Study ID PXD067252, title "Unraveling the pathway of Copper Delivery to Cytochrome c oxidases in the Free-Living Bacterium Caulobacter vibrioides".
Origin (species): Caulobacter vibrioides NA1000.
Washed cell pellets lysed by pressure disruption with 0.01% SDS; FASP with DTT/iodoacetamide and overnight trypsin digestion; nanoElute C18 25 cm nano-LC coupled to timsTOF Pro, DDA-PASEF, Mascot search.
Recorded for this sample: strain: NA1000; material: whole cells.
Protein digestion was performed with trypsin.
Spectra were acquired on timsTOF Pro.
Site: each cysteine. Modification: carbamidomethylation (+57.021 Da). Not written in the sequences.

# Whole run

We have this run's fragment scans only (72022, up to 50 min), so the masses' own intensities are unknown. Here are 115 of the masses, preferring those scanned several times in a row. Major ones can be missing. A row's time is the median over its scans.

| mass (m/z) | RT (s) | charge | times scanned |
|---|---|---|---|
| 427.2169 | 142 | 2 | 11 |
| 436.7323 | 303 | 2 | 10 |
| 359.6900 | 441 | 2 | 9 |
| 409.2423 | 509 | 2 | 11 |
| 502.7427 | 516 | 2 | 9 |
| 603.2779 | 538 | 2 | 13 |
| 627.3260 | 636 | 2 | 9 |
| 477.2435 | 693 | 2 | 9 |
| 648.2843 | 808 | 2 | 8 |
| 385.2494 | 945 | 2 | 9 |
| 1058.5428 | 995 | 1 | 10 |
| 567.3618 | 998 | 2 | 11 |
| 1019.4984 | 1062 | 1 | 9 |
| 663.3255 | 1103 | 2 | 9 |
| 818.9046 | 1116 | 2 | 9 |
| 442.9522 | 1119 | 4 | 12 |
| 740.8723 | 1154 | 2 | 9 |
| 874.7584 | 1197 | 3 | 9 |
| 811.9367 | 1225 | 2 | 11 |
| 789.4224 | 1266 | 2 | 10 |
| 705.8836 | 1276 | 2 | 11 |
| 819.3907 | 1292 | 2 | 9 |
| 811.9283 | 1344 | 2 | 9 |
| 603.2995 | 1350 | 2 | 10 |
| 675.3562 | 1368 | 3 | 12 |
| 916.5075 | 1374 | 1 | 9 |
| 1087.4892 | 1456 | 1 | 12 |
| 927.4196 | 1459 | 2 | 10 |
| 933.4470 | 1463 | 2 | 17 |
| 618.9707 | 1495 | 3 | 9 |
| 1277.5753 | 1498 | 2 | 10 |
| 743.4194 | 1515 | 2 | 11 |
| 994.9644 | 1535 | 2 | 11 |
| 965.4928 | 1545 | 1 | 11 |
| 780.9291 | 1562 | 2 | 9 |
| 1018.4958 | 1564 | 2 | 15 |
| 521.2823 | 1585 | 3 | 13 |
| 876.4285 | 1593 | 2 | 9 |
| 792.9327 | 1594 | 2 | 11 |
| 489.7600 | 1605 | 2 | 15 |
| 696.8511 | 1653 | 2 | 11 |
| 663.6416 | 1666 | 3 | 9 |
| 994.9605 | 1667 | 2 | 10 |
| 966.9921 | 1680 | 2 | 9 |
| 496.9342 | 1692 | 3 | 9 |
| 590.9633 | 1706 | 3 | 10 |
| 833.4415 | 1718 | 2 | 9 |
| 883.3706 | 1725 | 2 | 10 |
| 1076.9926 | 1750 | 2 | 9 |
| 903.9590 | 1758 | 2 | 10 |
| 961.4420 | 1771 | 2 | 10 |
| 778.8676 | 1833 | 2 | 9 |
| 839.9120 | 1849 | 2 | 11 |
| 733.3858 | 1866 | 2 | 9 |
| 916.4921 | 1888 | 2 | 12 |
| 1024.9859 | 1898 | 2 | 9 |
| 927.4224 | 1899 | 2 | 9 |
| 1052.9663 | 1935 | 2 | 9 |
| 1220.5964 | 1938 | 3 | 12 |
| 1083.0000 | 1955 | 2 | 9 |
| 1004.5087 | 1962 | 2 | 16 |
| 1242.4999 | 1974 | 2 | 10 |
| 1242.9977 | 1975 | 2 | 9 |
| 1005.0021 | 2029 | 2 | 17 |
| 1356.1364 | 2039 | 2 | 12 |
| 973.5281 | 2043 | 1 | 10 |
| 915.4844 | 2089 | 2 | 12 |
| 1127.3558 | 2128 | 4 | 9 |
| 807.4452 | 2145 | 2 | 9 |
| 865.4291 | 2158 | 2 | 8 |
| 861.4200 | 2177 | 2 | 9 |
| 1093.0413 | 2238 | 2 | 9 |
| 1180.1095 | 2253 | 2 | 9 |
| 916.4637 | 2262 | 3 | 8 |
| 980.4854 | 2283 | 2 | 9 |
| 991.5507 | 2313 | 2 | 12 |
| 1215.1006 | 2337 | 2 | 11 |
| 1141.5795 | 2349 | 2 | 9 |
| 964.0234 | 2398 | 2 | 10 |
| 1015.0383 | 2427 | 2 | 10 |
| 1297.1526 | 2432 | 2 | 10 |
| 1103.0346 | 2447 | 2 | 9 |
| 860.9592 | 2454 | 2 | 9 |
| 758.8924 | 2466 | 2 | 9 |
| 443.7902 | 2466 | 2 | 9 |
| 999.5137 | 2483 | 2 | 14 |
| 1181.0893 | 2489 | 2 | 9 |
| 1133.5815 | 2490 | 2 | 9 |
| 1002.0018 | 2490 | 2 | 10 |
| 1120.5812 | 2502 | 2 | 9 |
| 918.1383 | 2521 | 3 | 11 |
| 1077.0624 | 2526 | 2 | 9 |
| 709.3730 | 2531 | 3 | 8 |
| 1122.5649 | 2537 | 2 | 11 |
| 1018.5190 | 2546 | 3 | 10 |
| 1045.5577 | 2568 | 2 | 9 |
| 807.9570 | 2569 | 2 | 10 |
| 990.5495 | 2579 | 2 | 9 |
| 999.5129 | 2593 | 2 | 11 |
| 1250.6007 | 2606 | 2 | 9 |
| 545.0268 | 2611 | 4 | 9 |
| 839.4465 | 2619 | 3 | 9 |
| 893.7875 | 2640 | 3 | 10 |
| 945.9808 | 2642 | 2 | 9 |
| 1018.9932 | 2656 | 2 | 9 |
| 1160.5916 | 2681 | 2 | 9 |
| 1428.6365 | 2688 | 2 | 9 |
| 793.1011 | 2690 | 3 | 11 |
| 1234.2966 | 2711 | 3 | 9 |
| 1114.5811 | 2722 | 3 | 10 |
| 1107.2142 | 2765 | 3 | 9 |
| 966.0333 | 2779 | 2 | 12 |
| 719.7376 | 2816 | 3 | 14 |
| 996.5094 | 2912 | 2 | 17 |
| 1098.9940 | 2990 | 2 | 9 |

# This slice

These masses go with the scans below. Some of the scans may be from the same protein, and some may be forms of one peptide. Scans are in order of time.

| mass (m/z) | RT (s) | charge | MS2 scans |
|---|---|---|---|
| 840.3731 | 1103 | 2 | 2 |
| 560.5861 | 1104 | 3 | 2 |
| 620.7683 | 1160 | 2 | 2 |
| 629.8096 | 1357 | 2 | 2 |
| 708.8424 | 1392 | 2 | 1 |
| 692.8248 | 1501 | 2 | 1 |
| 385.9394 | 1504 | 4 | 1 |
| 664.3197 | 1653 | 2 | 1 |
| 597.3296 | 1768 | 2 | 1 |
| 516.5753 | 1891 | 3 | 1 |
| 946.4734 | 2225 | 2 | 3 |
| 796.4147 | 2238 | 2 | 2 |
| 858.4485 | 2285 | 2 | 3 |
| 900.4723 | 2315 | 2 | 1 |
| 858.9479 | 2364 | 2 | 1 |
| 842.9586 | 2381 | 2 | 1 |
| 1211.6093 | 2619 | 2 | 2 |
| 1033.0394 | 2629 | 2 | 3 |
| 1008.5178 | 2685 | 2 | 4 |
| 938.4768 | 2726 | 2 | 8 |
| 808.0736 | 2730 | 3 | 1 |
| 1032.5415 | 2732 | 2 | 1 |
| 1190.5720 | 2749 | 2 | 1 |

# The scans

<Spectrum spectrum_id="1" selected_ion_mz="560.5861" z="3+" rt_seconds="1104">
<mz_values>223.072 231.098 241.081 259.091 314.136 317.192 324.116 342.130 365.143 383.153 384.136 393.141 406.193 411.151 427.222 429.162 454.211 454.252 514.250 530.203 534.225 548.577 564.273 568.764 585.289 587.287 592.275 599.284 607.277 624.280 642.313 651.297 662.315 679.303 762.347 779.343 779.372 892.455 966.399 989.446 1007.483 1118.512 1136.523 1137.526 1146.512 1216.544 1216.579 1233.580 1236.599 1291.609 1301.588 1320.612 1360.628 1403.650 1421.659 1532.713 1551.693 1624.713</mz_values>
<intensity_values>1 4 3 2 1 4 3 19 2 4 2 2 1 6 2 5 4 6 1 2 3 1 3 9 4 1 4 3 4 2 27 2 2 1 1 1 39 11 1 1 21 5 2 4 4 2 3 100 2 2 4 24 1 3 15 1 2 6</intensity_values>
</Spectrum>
Best match: EETSPEDIHGMHAAR
Estimated confidence: secure
Assignments:
231.098 → a2
241.081 → b2-H2O
259.091 → b2
314.136 → SPE internal
317.192 → y3
342.130 → b3-H2O
429.162 → b4-H2O
454.252 → y4
568.764 → y10++
585.289 → y5
592.275 → PEDIH internal
642.313 → y6
762.347 → y7-NH3
779.372 → y7
892.455 → y8
1007.483 → y9
1118.512 → y10-H2O
1136.523 → y10
1216.544 → y11-NH3
1233.580 → y11
1320.612 → y12
1403.650 → y13-H2O
1421.659 → y13

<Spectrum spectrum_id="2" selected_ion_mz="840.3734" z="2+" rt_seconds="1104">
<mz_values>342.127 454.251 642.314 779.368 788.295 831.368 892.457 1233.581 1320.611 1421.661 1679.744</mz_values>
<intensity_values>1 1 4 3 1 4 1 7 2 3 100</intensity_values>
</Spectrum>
The same neutral mass as scan 1, at another charge and at about the same time. Shared peaks include that scan's y4, y6, y7, y8, y11, y12 and y13.
Best match: EETSPEDIHGMHAAR
Estimated confidence: secure
Assignments:
342.127 → b3-H2O
454.251 → y4
642.314 → y6
779.368 → y7
788.295 → b7
831.368 → p-H2O++
892.457 → y8
1233.581 → y11
1320.611 → y12
1421.661 → y13
1679.744 → p

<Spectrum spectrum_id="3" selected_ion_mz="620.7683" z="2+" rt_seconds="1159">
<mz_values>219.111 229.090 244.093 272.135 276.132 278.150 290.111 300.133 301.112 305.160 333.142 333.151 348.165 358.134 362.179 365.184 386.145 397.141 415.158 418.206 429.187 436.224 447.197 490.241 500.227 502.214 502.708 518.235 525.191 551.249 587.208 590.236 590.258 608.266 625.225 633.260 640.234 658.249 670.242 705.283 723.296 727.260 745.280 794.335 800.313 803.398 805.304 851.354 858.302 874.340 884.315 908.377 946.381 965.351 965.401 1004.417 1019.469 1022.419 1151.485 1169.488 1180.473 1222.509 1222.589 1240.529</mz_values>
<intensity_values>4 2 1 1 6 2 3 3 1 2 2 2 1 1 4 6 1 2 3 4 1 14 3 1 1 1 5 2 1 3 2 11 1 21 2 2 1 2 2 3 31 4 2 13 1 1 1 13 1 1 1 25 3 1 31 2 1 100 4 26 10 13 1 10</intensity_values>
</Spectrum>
Best match: AFGGGGADGDASMK
Estimated confidence: secure
Assignments:
219.111 → b2
244.093 → GAD internal
276.132 → b3
278.150 → y2
301.112 → GGAD internal
305.160 → a4
333.151 → b4
365.184 → y3
418.206 → y4-H2O
429.187 → b6-H2O
436.224 → y4
447.197 → b6
490.241 → a7
500.227 → b7-H2O
502.708 → y12-H2O++
518.235 → b7
551.249 → y5
590.258 → y6-H2O
608.266 → y6
633.260 → b8
705.283 → y7-H2O
723.296 → y7
794.335 → y8
805.304 → b10
851.354 → y9
908.377 → y10
965.401 → y11
1004.417 → y12-H2O
1022.419 → y12
1151.485 → y13-H2O
1169.488 → y13
1240.529 → p

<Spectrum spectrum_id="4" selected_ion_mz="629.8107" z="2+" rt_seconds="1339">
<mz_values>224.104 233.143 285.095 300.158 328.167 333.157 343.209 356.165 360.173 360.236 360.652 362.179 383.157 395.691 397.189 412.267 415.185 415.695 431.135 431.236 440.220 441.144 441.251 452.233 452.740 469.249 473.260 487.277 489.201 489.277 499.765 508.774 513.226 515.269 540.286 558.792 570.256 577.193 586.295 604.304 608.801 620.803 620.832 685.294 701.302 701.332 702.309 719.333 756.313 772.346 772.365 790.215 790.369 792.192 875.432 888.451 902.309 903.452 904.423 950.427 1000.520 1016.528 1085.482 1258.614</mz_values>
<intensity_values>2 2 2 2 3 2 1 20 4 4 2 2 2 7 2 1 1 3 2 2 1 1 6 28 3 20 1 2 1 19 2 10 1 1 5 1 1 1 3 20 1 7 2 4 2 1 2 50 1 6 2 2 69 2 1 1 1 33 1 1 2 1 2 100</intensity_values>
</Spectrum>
Best match: [Glu->pyro-Glu]-EMILADDEKGR
Estimated confidence: favoured
Assignments:
300.158 → LAD internal
328.167 → a3
343.209 → y3-NH3
356.165 → b3
360.173 → y6++
360.236 → y3
395.691 → y7++
415.185 → LADD internal
441.251 → a4
452.233 → y8++
469.249 → b4
489.277 → y4
499.765 → y9-H2O++
508.774 → y9++
540.286 → b5
586.295 → y5-H2O
604.304 → y5
620.803 → p-H2O++
701.332 → y6-H2O
702.309 → y6-NH3
719.333 → y6
772.365 → y7-H2O
790.369 → y7
903.452 → y8
1016.528 → y9
1258.614 → p

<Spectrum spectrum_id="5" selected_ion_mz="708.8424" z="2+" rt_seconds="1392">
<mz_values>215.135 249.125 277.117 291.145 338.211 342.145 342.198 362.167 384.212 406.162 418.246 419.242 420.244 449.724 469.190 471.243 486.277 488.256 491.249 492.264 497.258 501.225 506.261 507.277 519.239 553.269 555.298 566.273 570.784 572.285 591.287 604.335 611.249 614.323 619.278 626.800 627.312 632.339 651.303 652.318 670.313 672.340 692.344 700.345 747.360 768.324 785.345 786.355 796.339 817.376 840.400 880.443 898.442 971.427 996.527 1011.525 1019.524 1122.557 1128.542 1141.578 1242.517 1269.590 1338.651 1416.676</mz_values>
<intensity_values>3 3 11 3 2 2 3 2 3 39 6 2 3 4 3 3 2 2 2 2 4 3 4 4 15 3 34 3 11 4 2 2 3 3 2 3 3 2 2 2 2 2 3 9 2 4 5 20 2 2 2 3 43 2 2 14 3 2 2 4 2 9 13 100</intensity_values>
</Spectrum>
Best match: FEEILDDHKDR
Estimated confidence: secure
Assignments:
249.125 → a2
277.117 → b2
406.162 → b3
418.246 → y3
449.724 → y7++
471.243 → EILD internal
491.249 → a4
497.258 → y8-H2O++
501.225 → b4-H2O
506.261 → y8++
519.239 → b4
555.298 → y4
570.784 → y9++
604.335 → a5
614.323 → b5-H2O
626.800 → y10-NH3++
632.339 → b5
652.318 → y5-H2O
747.360 → b6
768.324 → y6-NH3
785.345 → y6
880.443 → y7-H2O
898.442 → y7
1011.525 → y8
1122.557 → y9-H2O
1269.590 → y10
1416.676 → p

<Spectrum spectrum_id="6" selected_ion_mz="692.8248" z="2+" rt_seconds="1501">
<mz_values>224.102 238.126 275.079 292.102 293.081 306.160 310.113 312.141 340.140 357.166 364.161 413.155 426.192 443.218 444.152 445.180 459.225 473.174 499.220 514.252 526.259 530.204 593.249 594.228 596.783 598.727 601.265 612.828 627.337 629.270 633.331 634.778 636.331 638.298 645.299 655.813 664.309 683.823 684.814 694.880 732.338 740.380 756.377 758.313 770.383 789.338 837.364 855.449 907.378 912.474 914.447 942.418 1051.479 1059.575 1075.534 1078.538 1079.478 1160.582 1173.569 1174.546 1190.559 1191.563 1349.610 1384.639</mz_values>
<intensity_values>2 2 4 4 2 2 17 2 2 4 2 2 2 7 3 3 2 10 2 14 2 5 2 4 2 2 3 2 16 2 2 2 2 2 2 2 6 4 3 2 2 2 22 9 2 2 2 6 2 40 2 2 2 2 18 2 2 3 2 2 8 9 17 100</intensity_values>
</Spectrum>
Best match: GHDYGVEIAHMR
Estimated confidence: secure
Assignments:
292.102 → b3-H2O
306.160 → y2
310.113 → b3
340.140 → AHM internal
426.192 → y3-NH3
443.218 → y3
445.180 → a4
473.174 → b4
514.252 → y4
530.204 → b5
627.337 → y5
629.270 → b6
655.813 → y11-NH3++
664.309 → y11++
683.823 → p-H2O++
756.377 → y6
758.313 → b7
855.449 → y7
912.474 → y8
942.418 → b9
1075.534 → y9
1079.478 → b10
1190.559 → y10
1191.563 → y10 isotope
1384.639 → p

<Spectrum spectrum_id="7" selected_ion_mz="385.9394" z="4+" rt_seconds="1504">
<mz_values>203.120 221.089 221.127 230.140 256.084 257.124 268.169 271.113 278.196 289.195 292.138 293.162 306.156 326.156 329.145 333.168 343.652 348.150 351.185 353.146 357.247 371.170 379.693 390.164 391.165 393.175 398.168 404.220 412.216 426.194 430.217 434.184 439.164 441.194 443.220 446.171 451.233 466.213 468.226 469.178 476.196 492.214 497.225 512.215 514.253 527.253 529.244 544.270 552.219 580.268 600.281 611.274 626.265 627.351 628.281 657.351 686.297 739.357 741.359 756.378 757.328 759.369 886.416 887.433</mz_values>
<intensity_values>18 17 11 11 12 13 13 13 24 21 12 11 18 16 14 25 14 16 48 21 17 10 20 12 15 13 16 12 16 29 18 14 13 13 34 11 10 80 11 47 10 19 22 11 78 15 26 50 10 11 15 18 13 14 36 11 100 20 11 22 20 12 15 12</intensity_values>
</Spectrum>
Relative to scan 6, this peptide measures about 156.09 Da heavier. The peaks in common include scan 6's y2, y3, y4 and y6. Shifted by that mass: that scan's b3 to 466.213 (b4 here), b5 to 686.297 (b6 here).
Best match: RGHDYGVEIAHMR
Estimated confidence: secure
Assignments:
306.156 → y2
343.652 → b6++
351.185 → b3
426.194 → y3-NH3
443.220 → y3
466.213 → b4
497.225 → y4-NH3
514.253 → y4
686.297 → b6
739.357 → y6-NH3
756.378 → y6

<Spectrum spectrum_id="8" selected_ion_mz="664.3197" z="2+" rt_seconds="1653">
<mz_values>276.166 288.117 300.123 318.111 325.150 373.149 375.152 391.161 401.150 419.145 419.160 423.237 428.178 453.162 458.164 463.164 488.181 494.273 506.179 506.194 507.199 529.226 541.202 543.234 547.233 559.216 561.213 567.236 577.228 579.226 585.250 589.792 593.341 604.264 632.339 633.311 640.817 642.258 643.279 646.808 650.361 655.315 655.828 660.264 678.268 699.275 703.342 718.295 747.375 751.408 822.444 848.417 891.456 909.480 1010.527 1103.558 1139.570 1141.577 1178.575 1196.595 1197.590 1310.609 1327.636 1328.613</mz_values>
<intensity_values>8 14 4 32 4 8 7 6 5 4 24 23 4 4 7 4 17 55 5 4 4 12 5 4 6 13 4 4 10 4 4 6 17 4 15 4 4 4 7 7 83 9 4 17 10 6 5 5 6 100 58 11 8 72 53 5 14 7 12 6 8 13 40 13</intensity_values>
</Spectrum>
Best match: MGETSATGVAFTR
Estimated confidence: secure
Assignments:
276.166 → y2
288.117 → GET internal
318.111 → b3
375.152 → GETS internal
401.150 → b4-H2O
419.160 → b4
423.237 → y3
488.181 → b5-H2O
494.273 → y4
506.194 → b5
559.216 → b6-H2O
577.228 → b6
589.792 → y12-H2O++
593.341 → y5
650.361 → y6
655.315 → p-H2O++
660.264 → b7-H2O
678.268 → b7
751.408 → y7
822.444 → y8
909.480 → y9
1010.527 → y10
1139.570 → y11
1178.575 → y12-H2O
1196.595 → y12
1197.590 → y12 isotope
1327.636 → p

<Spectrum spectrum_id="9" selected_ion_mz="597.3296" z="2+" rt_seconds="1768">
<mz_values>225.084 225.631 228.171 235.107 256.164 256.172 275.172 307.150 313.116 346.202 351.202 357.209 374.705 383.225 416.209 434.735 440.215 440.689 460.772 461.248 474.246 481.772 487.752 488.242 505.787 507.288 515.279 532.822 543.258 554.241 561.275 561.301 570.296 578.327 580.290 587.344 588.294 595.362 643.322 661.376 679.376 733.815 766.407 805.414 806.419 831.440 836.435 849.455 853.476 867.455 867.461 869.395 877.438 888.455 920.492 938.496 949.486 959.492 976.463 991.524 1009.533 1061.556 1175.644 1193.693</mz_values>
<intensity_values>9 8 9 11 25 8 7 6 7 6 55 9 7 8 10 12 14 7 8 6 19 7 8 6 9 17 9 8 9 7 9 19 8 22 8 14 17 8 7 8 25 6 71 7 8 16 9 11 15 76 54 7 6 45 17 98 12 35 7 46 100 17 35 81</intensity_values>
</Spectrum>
Best match: LAAATSTAGVFGK
Estimated confidence: secure
Assignments:
228.171 → a3
256.164 → b3
351.202 → y3
374.705 → y8-H2O++
507.288 → y5
515.279 → b6
561.301 → y6-NH3
578.327 → y6
679.376 → y7
766.407 → y8
849.455 → y9-H2O
867.455 → y9
920.492 → y10-H2O
938.496 → y10
991.524 → y11-H2O
1009.533 → y11

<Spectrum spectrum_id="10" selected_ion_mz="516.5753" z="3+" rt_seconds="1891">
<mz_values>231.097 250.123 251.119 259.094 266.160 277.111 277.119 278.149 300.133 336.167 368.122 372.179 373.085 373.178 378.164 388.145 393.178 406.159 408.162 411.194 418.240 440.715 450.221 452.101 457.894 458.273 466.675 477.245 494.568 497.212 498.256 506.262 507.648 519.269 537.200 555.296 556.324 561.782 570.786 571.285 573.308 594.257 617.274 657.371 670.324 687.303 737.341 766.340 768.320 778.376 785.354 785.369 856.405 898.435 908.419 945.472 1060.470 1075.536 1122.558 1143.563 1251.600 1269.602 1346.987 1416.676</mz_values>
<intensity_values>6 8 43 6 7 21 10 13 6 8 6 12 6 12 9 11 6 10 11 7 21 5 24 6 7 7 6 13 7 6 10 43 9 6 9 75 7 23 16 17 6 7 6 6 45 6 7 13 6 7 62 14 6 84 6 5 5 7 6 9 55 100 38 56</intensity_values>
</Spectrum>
Against scan 5, the neutral mass is about 131.03 Da heavier. The peaks in common include that scan's y3, y4, y6, y7, y8++, y9++ and y10. Moved by the same mass: that scan's b3 to 537.200 (b4 here).
Best match: MFEEILDDHKDR
Estimated confidence: secure
Assignments:
251.119 → a2
266.160 → HK internal
277.119 → FE internal
278.149 → y4++
368.122 → DDH internal
393.178 → y6++
406.159 → FEE internal
408.162 → b3
418.240 → y3
440.715 → y7-H2O++
506.262 → y8++
537.200 → b4
555.296 → y4
561.782 → y9-H2O++
570.786 → y9++
571.285 → y9++ isotope
670.324 → y5
687.303 → b11++
768.320 → y6-NH3
785.354 → y6
898.435 → y7
1122.558 → y9-H2O
1251.600 → y10-H2O
1269.602 → y10
1416.676 → y11

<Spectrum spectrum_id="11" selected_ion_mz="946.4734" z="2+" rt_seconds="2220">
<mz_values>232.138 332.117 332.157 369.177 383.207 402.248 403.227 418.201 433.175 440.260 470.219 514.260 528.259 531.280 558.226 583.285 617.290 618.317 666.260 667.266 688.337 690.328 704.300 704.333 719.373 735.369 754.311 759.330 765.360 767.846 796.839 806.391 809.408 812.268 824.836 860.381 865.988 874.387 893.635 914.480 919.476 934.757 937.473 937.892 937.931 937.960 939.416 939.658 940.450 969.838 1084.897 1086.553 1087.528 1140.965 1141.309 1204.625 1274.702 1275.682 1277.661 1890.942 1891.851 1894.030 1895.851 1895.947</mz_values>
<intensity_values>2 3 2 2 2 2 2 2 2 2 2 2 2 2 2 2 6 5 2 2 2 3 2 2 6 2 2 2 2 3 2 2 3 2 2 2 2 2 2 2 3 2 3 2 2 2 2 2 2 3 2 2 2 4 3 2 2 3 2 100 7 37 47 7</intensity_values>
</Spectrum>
Best match: IAVDM[Oxidation]AAEGVISTSEAVGR
Estimated confidence: probable
Assignments:
232.138 → y2
402.248 → y4
514.260 → y5-NH3
528.259 → b5-H2O
531.280 → y5
617.290 → b6
618.317 → y6
688.337 → b7
719.373 → y7
806.391 → y8
874.387 → b9
919.476 → y9
937.473 → p-H2O++
937.960 → p-NH3++
1086.553 → b11
1204.625 → y12

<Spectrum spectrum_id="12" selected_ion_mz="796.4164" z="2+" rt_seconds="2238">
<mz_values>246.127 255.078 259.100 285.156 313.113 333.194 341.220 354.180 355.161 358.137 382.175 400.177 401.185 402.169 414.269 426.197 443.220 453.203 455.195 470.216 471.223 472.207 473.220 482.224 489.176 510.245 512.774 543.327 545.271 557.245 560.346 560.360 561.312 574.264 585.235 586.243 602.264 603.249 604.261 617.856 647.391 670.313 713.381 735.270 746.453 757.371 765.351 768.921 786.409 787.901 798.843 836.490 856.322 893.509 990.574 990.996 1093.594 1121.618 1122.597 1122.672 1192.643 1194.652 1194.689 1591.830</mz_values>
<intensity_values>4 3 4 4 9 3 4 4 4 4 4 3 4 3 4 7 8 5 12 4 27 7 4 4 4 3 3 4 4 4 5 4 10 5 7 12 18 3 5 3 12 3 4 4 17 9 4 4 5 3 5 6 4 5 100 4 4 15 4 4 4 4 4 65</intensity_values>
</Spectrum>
Best match: DGNIAMPFVSSGLKR
Estimated confidence: secure
Assignments:
259.100 → a3
285.156 → GNI internal
382.175 → b4-H2O
400.177 → b4
453.203 → b5-H2O
471.223 → b5
543.327 → y5-NH3
560.346 → y5
561.312 → y10++
574.264 → a6
585.235 → b6-NH3
602.264 → b6
647.391 → y6
746.453 → y7
787.901 → p-NH3++
893.509 → y8
990.574 → y9
1121.618 → y10
1192.643 → y11
1591.830 → p

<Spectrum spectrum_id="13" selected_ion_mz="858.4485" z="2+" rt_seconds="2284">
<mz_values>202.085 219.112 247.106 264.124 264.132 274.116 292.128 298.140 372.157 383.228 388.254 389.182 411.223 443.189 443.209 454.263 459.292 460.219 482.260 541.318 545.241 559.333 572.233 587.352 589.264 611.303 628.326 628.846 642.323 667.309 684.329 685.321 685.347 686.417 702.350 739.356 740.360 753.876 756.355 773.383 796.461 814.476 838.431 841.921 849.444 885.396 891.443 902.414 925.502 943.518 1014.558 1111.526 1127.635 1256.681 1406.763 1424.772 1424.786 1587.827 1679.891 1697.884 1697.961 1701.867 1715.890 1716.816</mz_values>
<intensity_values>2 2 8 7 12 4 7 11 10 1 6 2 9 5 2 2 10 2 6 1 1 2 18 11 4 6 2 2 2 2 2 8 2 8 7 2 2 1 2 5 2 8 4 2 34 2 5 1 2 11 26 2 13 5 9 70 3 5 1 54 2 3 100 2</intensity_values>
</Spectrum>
Best match: QYPAELAEQVQAGLAK
Estimated confidence: secure
Assignments:
264.132 → a2
274.116 → b2-H2O
292.128 → b2
298.140 → PAE internal
372.157 → b3-NH3
388.254 → y4
389.182 → b3
411.223 → PAEL internal
443.189 → b4-NH3
459.292 → y5
460.219 → b4
482.260 → PAELA internal
572.233 → b5-NH3
587.352 → y6
589.264 → b5
611.303 → PAELAE internal
628.846 → y12++
684.329 → b6-H2O
685.321 → b6-NH3
686.417 → y7
702.350 → b6
756.355 → b7-NH3
773.383 → b7
814.476 → y8
849.444 → p-H2O++
885.396 → b8-NH3
902.414 → b8
925.502 → y9-H2O
943.518 → y9
1014.558 → y10
1111.526 → b10-H2O
1127.635 → y11
1256.681 → y12
1406.763 → y14-H2O
1424.772 → y14
1587.827 → y15
1715.890 → p

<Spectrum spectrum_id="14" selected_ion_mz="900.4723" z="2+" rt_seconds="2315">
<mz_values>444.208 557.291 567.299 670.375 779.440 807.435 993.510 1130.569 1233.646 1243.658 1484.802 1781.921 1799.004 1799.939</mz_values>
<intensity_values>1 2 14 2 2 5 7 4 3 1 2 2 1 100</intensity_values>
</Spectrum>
Best match: SLDQLLHPTIDPSAHR
Estimated confidence: probable
Assignments:
444.208 → b4
557.291 → b5
567.299 → y5
670.375 → b6
779.440 → a7
807.435 → b7
993.510 → y9
1130.569 → y10
1233.646 → b11
1243.658 → y11
1484.802 → y13
1799.939 → p

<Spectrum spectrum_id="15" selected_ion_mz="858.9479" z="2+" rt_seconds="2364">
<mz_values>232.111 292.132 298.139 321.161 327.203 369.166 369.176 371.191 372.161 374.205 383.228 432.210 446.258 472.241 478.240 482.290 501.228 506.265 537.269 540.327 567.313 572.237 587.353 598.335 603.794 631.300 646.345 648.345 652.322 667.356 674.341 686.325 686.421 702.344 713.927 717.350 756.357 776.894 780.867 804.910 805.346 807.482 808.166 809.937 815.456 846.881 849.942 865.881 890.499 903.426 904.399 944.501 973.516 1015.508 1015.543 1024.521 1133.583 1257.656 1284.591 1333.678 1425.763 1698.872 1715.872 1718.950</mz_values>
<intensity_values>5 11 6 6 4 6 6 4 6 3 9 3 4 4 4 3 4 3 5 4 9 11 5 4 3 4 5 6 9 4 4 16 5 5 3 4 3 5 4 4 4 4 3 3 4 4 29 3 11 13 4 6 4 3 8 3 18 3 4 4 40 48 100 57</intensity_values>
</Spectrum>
Relative to scan 13, the neutral mass is about 1.00 Da heavier. The peaks in common include that scan's b2, b6, y6 and y7. Moved by the same mass: scan 13's y8 to 815.456, y9 to 944.501, y10 to 1015.543, y12 to 1257.656, y14 to 1425.763.
Best match: QYPAELAEQ[Deamidated]VQAGLAK
Estimated confidence: favoured
Assignments:
292.132 → b2
298.139 → PAE internal
372.161 → b3-NH3
572.237 → b5-NH3
587.353 → y6
686.421 → y7
702.344 → b6
756.357 → b7-NH3
815.456 → y8
849.942 → p-H2O++
944.501 → y9
1015.543 → y10
1257.656 → y12
1425.763 → y14

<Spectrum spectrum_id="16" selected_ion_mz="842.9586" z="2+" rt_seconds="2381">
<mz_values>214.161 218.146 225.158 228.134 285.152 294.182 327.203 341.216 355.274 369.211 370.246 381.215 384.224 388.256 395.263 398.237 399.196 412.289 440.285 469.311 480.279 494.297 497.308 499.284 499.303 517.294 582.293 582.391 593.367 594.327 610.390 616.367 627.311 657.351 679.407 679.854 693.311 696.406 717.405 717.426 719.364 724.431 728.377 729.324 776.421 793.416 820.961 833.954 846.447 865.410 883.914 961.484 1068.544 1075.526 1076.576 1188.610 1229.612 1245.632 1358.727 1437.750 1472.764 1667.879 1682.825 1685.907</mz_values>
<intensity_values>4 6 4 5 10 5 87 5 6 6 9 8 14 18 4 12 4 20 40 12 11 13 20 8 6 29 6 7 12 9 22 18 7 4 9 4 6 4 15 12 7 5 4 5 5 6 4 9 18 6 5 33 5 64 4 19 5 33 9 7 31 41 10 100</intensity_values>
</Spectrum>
Best match: VLNLGLNDETVEGLAK
Estimated confidence: secure
Assignments:
218.146 → y2
228.134 → LN internal
327.203 → b3
341.216 → LNL internal
370.246 → y4-H2O
388.256 → y4
398.237 → LNLG internal
412.289 → a4
440.285 → b4
469.311 → a5
480.279 → b5-NH3
497.308 → b5
499.284 → y5-H2O
517.294 → y5
593.367 → b6-NH3
610.390 → b6
616.367 → y6
679.854 → y13++
717.405 → y7
724.431 → b7
728.377 → y14-NH3++
793.416 → y15++
833.954 → p-H2O++
846.447 → y8
961.484 → y9
1075.526 → y10
1188.610 → y11
1245.632 → y12
1358.727 → y13
1472.764 → y14

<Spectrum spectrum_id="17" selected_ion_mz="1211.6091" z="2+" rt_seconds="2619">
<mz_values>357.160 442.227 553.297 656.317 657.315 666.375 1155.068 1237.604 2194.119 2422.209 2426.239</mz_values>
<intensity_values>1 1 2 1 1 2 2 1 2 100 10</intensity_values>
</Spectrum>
Best match: LDVNVDTGLTADDWAAVIKDYK
Estimated confidence: probable
Assignments:
442.227 → b4
553.297 → y4
656.317 → b6
666.375 → y5
1155.068 → y21++
2194.119 → y20
2422.209 → p

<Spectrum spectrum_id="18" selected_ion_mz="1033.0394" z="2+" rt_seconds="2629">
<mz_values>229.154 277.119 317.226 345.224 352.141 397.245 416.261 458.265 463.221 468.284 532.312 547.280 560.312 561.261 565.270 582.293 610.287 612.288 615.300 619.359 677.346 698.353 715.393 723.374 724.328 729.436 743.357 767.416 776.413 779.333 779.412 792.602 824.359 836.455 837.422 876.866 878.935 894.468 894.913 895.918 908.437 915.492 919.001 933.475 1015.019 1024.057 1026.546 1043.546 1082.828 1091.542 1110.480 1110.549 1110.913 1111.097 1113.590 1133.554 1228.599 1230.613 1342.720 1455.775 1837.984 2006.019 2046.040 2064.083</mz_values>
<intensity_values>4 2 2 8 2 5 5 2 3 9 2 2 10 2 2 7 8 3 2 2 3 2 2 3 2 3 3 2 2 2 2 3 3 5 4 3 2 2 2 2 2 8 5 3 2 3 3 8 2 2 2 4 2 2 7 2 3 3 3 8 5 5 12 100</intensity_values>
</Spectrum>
Best match: LYGEFLIN[Deamidated]AQGEDVVAGIR
Estimated confidence: uncertain
Not ruled out: LYGEFLINAQGEDVVAGIR with an M+1 precursor (uncertain)
The extra dalton could be deamidation or an isotope peak.
Assignments (top candidate):
345.224 → y3
416.261 → y4
463.221 → b4
582.293 → a5
610.287 → b5
615.300 → y12++
723.374 → b6
729.436 → y7
836.455 → b7
915.492 → y9
933.475 → b8-H2O
1043.546 → y10
1133.554 → b10-NH3
1342.720 → y13
1455.775 → y14

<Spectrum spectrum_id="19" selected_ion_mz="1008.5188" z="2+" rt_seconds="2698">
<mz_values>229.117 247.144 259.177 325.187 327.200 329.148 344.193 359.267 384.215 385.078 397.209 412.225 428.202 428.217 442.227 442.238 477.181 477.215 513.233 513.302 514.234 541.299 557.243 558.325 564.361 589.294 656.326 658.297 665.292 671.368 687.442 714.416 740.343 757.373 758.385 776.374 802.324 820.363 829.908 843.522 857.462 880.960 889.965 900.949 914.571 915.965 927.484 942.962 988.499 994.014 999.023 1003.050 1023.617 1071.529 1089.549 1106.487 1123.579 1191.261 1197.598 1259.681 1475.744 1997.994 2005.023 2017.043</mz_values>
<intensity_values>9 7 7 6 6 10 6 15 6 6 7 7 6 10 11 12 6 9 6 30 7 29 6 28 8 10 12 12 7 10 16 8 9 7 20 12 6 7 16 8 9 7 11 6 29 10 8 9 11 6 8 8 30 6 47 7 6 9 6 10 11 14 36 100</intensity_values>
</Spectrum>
Best match: LDVNVDTGLTADDWAAVIK
Estimated confidence: probable
Assignments:
229.117 → b2
329.148 → DVN internal
359.267 → y3
428.217 → DVNV internal
442.227 → b4
513.302 → a5
541.299 → b5
656.326 → b6
740.343 → b7-NH3
757.373 → b7
927.484 → b9
942.962 → y18-H2O++
988.499 → y9
1071.529 → y10-H2O
1089.549 → y10
1259.681 → y12
1475.744 → y14

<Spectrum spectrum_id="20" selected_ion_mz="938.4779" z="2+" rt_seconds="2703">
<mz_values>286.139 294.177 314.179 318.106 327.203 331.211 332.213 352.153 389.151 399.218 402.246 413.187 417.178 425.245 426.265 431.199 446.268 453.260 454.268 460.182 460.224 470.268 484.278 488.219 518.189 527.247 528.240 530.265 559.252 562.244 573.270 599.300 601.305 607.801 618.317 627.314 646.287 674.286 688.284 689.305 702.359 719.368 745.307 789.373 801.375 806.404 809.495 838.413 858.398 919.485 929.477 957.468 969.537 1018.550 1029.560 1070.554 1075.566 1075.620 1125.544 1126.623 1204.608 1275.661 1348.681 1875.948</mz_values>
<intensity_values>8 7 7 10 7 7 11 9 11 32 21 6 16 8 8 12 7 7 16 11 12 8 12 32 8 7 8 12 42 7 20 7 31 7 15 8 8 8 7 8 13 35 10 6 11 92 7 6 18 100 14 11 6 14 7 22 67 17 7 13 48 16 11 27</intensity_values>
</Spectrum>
Against scan 11, this peptide measures about 15.99 Da lighter. Recurring here: scan 11's y4, y6, y7, y8, y9 and y12. Shifted by that mass: that scan's b6 to 601.305, b9 to 858.398, b11 to 1070.554.
Best match: IAVDMAAEGVISTSEAVGR
Estimated confidence: secure
Assignments:
286.139 → AVD internal
314.179 → y3-NH3
331.211 → y3
389.151 → DMAA internal
399.218 → b4
402.246 → y4
417.178 → AVDM internal
530.265 → b5
601.305 → b6
618.317 → y6
719.368 → y7
789.373 → y8-NH3
801.375 → b8
806.404 → y8
858.398 → b9
919.485 → y9
929.477 → p-H2O++
957.468 → b10
1018.550 → y10
1070.554 → b11
1075.566 → y11
1204.608 → y12
1275.661 → y13
1875.948 → p

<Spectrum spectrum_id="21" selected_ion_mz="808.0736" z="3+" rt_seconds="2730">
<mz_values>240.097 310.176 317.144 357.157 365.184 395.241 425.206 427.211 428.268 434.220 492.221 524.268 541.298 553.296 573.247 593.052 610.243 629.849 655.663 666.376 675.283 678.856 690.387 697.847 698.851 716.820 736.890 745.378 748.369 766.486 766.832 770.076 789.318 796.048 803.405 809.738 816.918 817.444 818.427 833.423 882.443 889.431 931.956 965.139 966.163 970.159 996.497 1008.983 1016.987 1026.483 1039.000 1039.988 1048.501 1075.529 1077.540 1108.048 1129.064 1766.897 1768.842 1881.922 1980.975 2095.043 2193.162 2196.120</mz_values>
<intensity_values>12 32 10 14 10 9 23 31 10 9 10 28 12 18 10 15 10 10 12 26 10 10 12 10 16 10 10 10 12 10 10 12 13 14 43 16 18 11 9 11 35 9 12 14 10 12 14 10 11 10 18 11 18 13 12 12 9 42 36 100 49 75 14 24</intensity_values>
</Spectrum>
Best match: LDVNVDTGLTADDWAAVIKDYK
Estimated confidence: secure
Assignments:
310.176 → y2
425.206 → y3
524.268 → b5-NH3
541.298 → b5
553.296 → y4
666.376 → y5
697.847 → y12++
748.369 → y13++
833.423 → y15++
1039.000 → y19-H2O++
1048.501 → b20-NH3++
1766.897 → y16
1881.922 → y17
1980.975 → y18
2095.043 → y19

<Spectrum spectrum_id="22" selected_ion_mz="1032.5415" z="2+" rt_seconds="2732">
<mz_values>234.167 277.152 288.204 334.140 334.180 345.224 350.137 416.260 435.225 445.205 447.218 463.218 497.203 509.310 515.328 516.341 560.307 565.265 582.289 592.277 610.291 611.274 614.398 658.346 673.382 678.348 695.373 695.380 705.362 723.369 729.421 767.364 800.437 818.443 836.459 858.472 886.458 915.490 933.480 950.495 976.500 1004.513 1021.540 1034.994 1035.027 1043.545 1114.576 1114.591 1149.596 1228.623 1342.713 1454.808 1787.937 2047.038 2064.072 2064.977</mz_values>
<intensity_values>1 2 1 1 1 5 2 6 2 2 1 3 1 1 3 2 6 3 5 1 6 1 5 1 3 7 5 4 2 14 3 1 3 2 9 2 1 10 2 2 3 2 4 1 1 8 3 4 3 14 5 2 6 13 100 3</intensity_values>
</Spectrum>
Best match: LYGEFLINAQGEDVVAGIR
Estimated confidence: secure
Assignments:
277.152 → b2
288.204 → y2
334.140 → GEF internal
334.180 → b3
345.224 → y3
350.137 → YGE internal
416.260 → y4
435.225 → a4
445.205 → b4-H2O
463.218 → b4
497.203 → YGEF internal
515.328 → y5
582.289 → a5
592.277 → b5-H2O
610.291 → b5
614.398 → y6
695.380 → a6
705.362 → b6-H2O
723.369 → b6
729.421 → y7
818.443 → b7-H2O
836.459 → b7
858.472 → y8
915.490 → y9
933.480 → b8-NH3
950.495 → b8
1004.513 → b9-NH3
1021.540 → b9
1043.545 → y10
1114.591 → y11
1149.596 → b10
1228.623 → y12
1454.808 → y14
1787.937 → y17
2064.072 → p

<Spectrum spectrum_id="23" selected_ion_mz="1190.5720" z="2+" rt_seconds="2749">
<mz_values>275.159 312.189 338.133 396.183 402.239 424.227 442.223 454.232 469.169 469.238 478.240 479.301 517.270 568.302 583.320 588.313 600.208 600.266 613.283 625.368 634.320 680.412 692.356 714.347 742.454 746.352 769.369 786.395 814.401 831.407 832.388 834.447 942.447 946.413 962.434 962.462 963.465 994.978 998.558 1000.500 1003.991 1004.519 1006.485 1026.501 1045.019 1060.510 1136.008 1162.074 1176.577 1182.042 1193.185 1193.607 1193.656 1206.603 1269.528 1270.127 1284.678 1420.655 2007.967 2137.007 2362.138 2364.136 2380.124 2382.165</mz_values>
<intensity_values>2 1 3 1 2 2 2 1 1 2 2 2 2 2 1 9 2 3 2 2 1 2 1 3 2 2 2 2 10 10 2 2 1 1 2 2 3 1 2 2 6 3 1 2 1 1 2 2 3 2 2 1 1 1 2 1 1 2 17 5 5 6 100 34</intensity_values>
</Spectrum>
Best match: MIEPELTGDFATLMGWADQVR
Estimated confidence: probable
Assignments:
402.239 → y3
517.270 → y4
588.313 → y5
600.266 → b5
746.352 → y13-H2O++
814.401 → b7
831.407 → y7
962.462 → y8
963.465 → y8 isotope
994.978 → y18-H2O++
1003.991 → y18++
1176.577 → y10
1182.042 → p-NH3++
2380.124 → p

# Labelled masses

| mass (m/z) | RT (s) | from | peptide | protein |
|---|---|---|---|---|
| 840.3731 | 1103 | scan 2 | EETSPEDIHGMHAAR | Pyruvate, phosphate dikinase (A0A0H3C7L8) |
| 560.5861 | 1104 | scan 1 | EETSPEDIHGMHAAR | Pyruvate, phosphate dikinase (A0A0H3C7L8) |
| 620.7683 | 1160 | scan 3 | AFGGGGADGDASMK | Pyruvate, phosphate dikinase (A0A0H3C7L8) |
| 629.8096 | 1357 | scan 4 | [Glu->pyro-Glu]-EMILADDEKGR (uncertain) | Pyruvate, phosphate dikinase (A0A0H3C7L8), if the peptide is right |
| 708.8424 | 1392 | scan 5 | FEEILDDHKDR | Pyruvate, phosphate dikinase (A0A0H3C7L8) |
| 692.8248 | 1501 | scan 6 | GHDYGVEIAHMR | Isoaspartyl peptidase (A0A0H3C578) |
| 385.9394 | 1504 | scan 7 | RGHDYGVEIAHMR | Isoaspartyl peptidase (A0A0H3C578) |
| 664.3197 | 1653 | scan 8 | MGETSATGVAFTR | Pyruvate, phosphate dikinase (A0A0H3C7L8) |
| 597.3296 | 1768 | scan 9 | LAAATSTAGVFGK | Isoaspartyl peptidase (A0A0H3C578) |
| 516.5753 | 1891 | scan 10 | MFEEILDDHKDR | Pyruvate, phosphate dikinase (A0A0H3C7L8) |
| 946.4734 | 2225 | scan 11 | IAVDM[Oxidation]AAEGVISTSEAVGR | Pyruvate, phosphate dikinase (A0A0H3C7L8) |
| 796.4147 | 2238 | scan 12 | DGNIAMPFVSSGLKR | Isoaspartyl peptidase (A0A0H3C578) |
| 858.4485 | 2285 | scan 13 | QYPAELAEQVQAGLAK | Pyruvate, phosphate dikinase (A0A0H3C7L8) |
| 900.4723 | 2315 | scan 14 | SLDQLLHPTIDPSAHR | Pyruvate, phosphate dikinase (A0A0H3C7L8) |
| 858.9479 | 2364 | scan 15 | QYPAELAEQ[Deamidated]VQAGLAK (uncertain) | Pyruvate, phosphate dikinase (A0A0H3C7L8), if the peptide is right |
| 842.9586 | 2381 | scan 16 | VLNLGLNDETVEGLAK | Pyruvate, phosphate dikinase (A0A0H3C7L8) |
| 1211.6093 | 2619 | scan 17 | LDVNVDTGLTADDWAAVIKDYK | Pyruvate, phosphate dikinase (A0A0H3C7L8) |
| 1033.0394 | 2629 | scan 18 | LYGEFLIN[Deamidated]AQGEDVVAGIR (uncertain) | Pyruvate, phosphate dikinase (A0A0H3C7L8) |
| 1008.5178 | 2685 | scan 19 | LDVNVDTGLTADDWAAVIK | Pyruvate, phosphate dikinase (A0A0H3C7L8) |
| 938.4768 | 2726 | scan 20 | IAVDMAAEGVISTSEAVGR | Pyruvate, phosphate dikinase (A0A0H3C7L8) |
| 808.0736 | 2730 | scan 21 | LDVNVDTGLTADDWAAVIKDYK | Pyruvate, phosphate dikinase (A0A0H3C7L8) |
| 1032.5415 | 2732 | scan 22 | LYGEFLINAQGEDVVAGIR | Pyruvate, phosphate dikinase (A0A0H3C7L8) |
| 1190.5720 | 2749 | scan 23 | MIEPELTGDFATLMGWADQVR | Pyruvate, phosphate dikinase (A0A0H3C7L8) |

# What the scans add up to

- Scans 1, 2, 3, 5, 8, 10, 11, 13, 14, 16, 17, 18, 19, 20, 21, 22 and 23: 13 peptides of Pyruvate, phosphate dikinase (CCNA_01538, A0A0H3C7L8). These scans cover residues 14-27, 67-82, 117-132, 162-195, 257-269, 278-296, 371-389, 394-409, 449-463 and 532-552 of its 896 residues. Scans 4 and 15 may belong here too.
- Scans 6, 7, 9 and 12: 4 peptides of Isoaspartyl peptidase (CCNA_00096, A0A0H3C578). These scans cover residues 18-30, 174-186 and 264-278 of its 292 residues.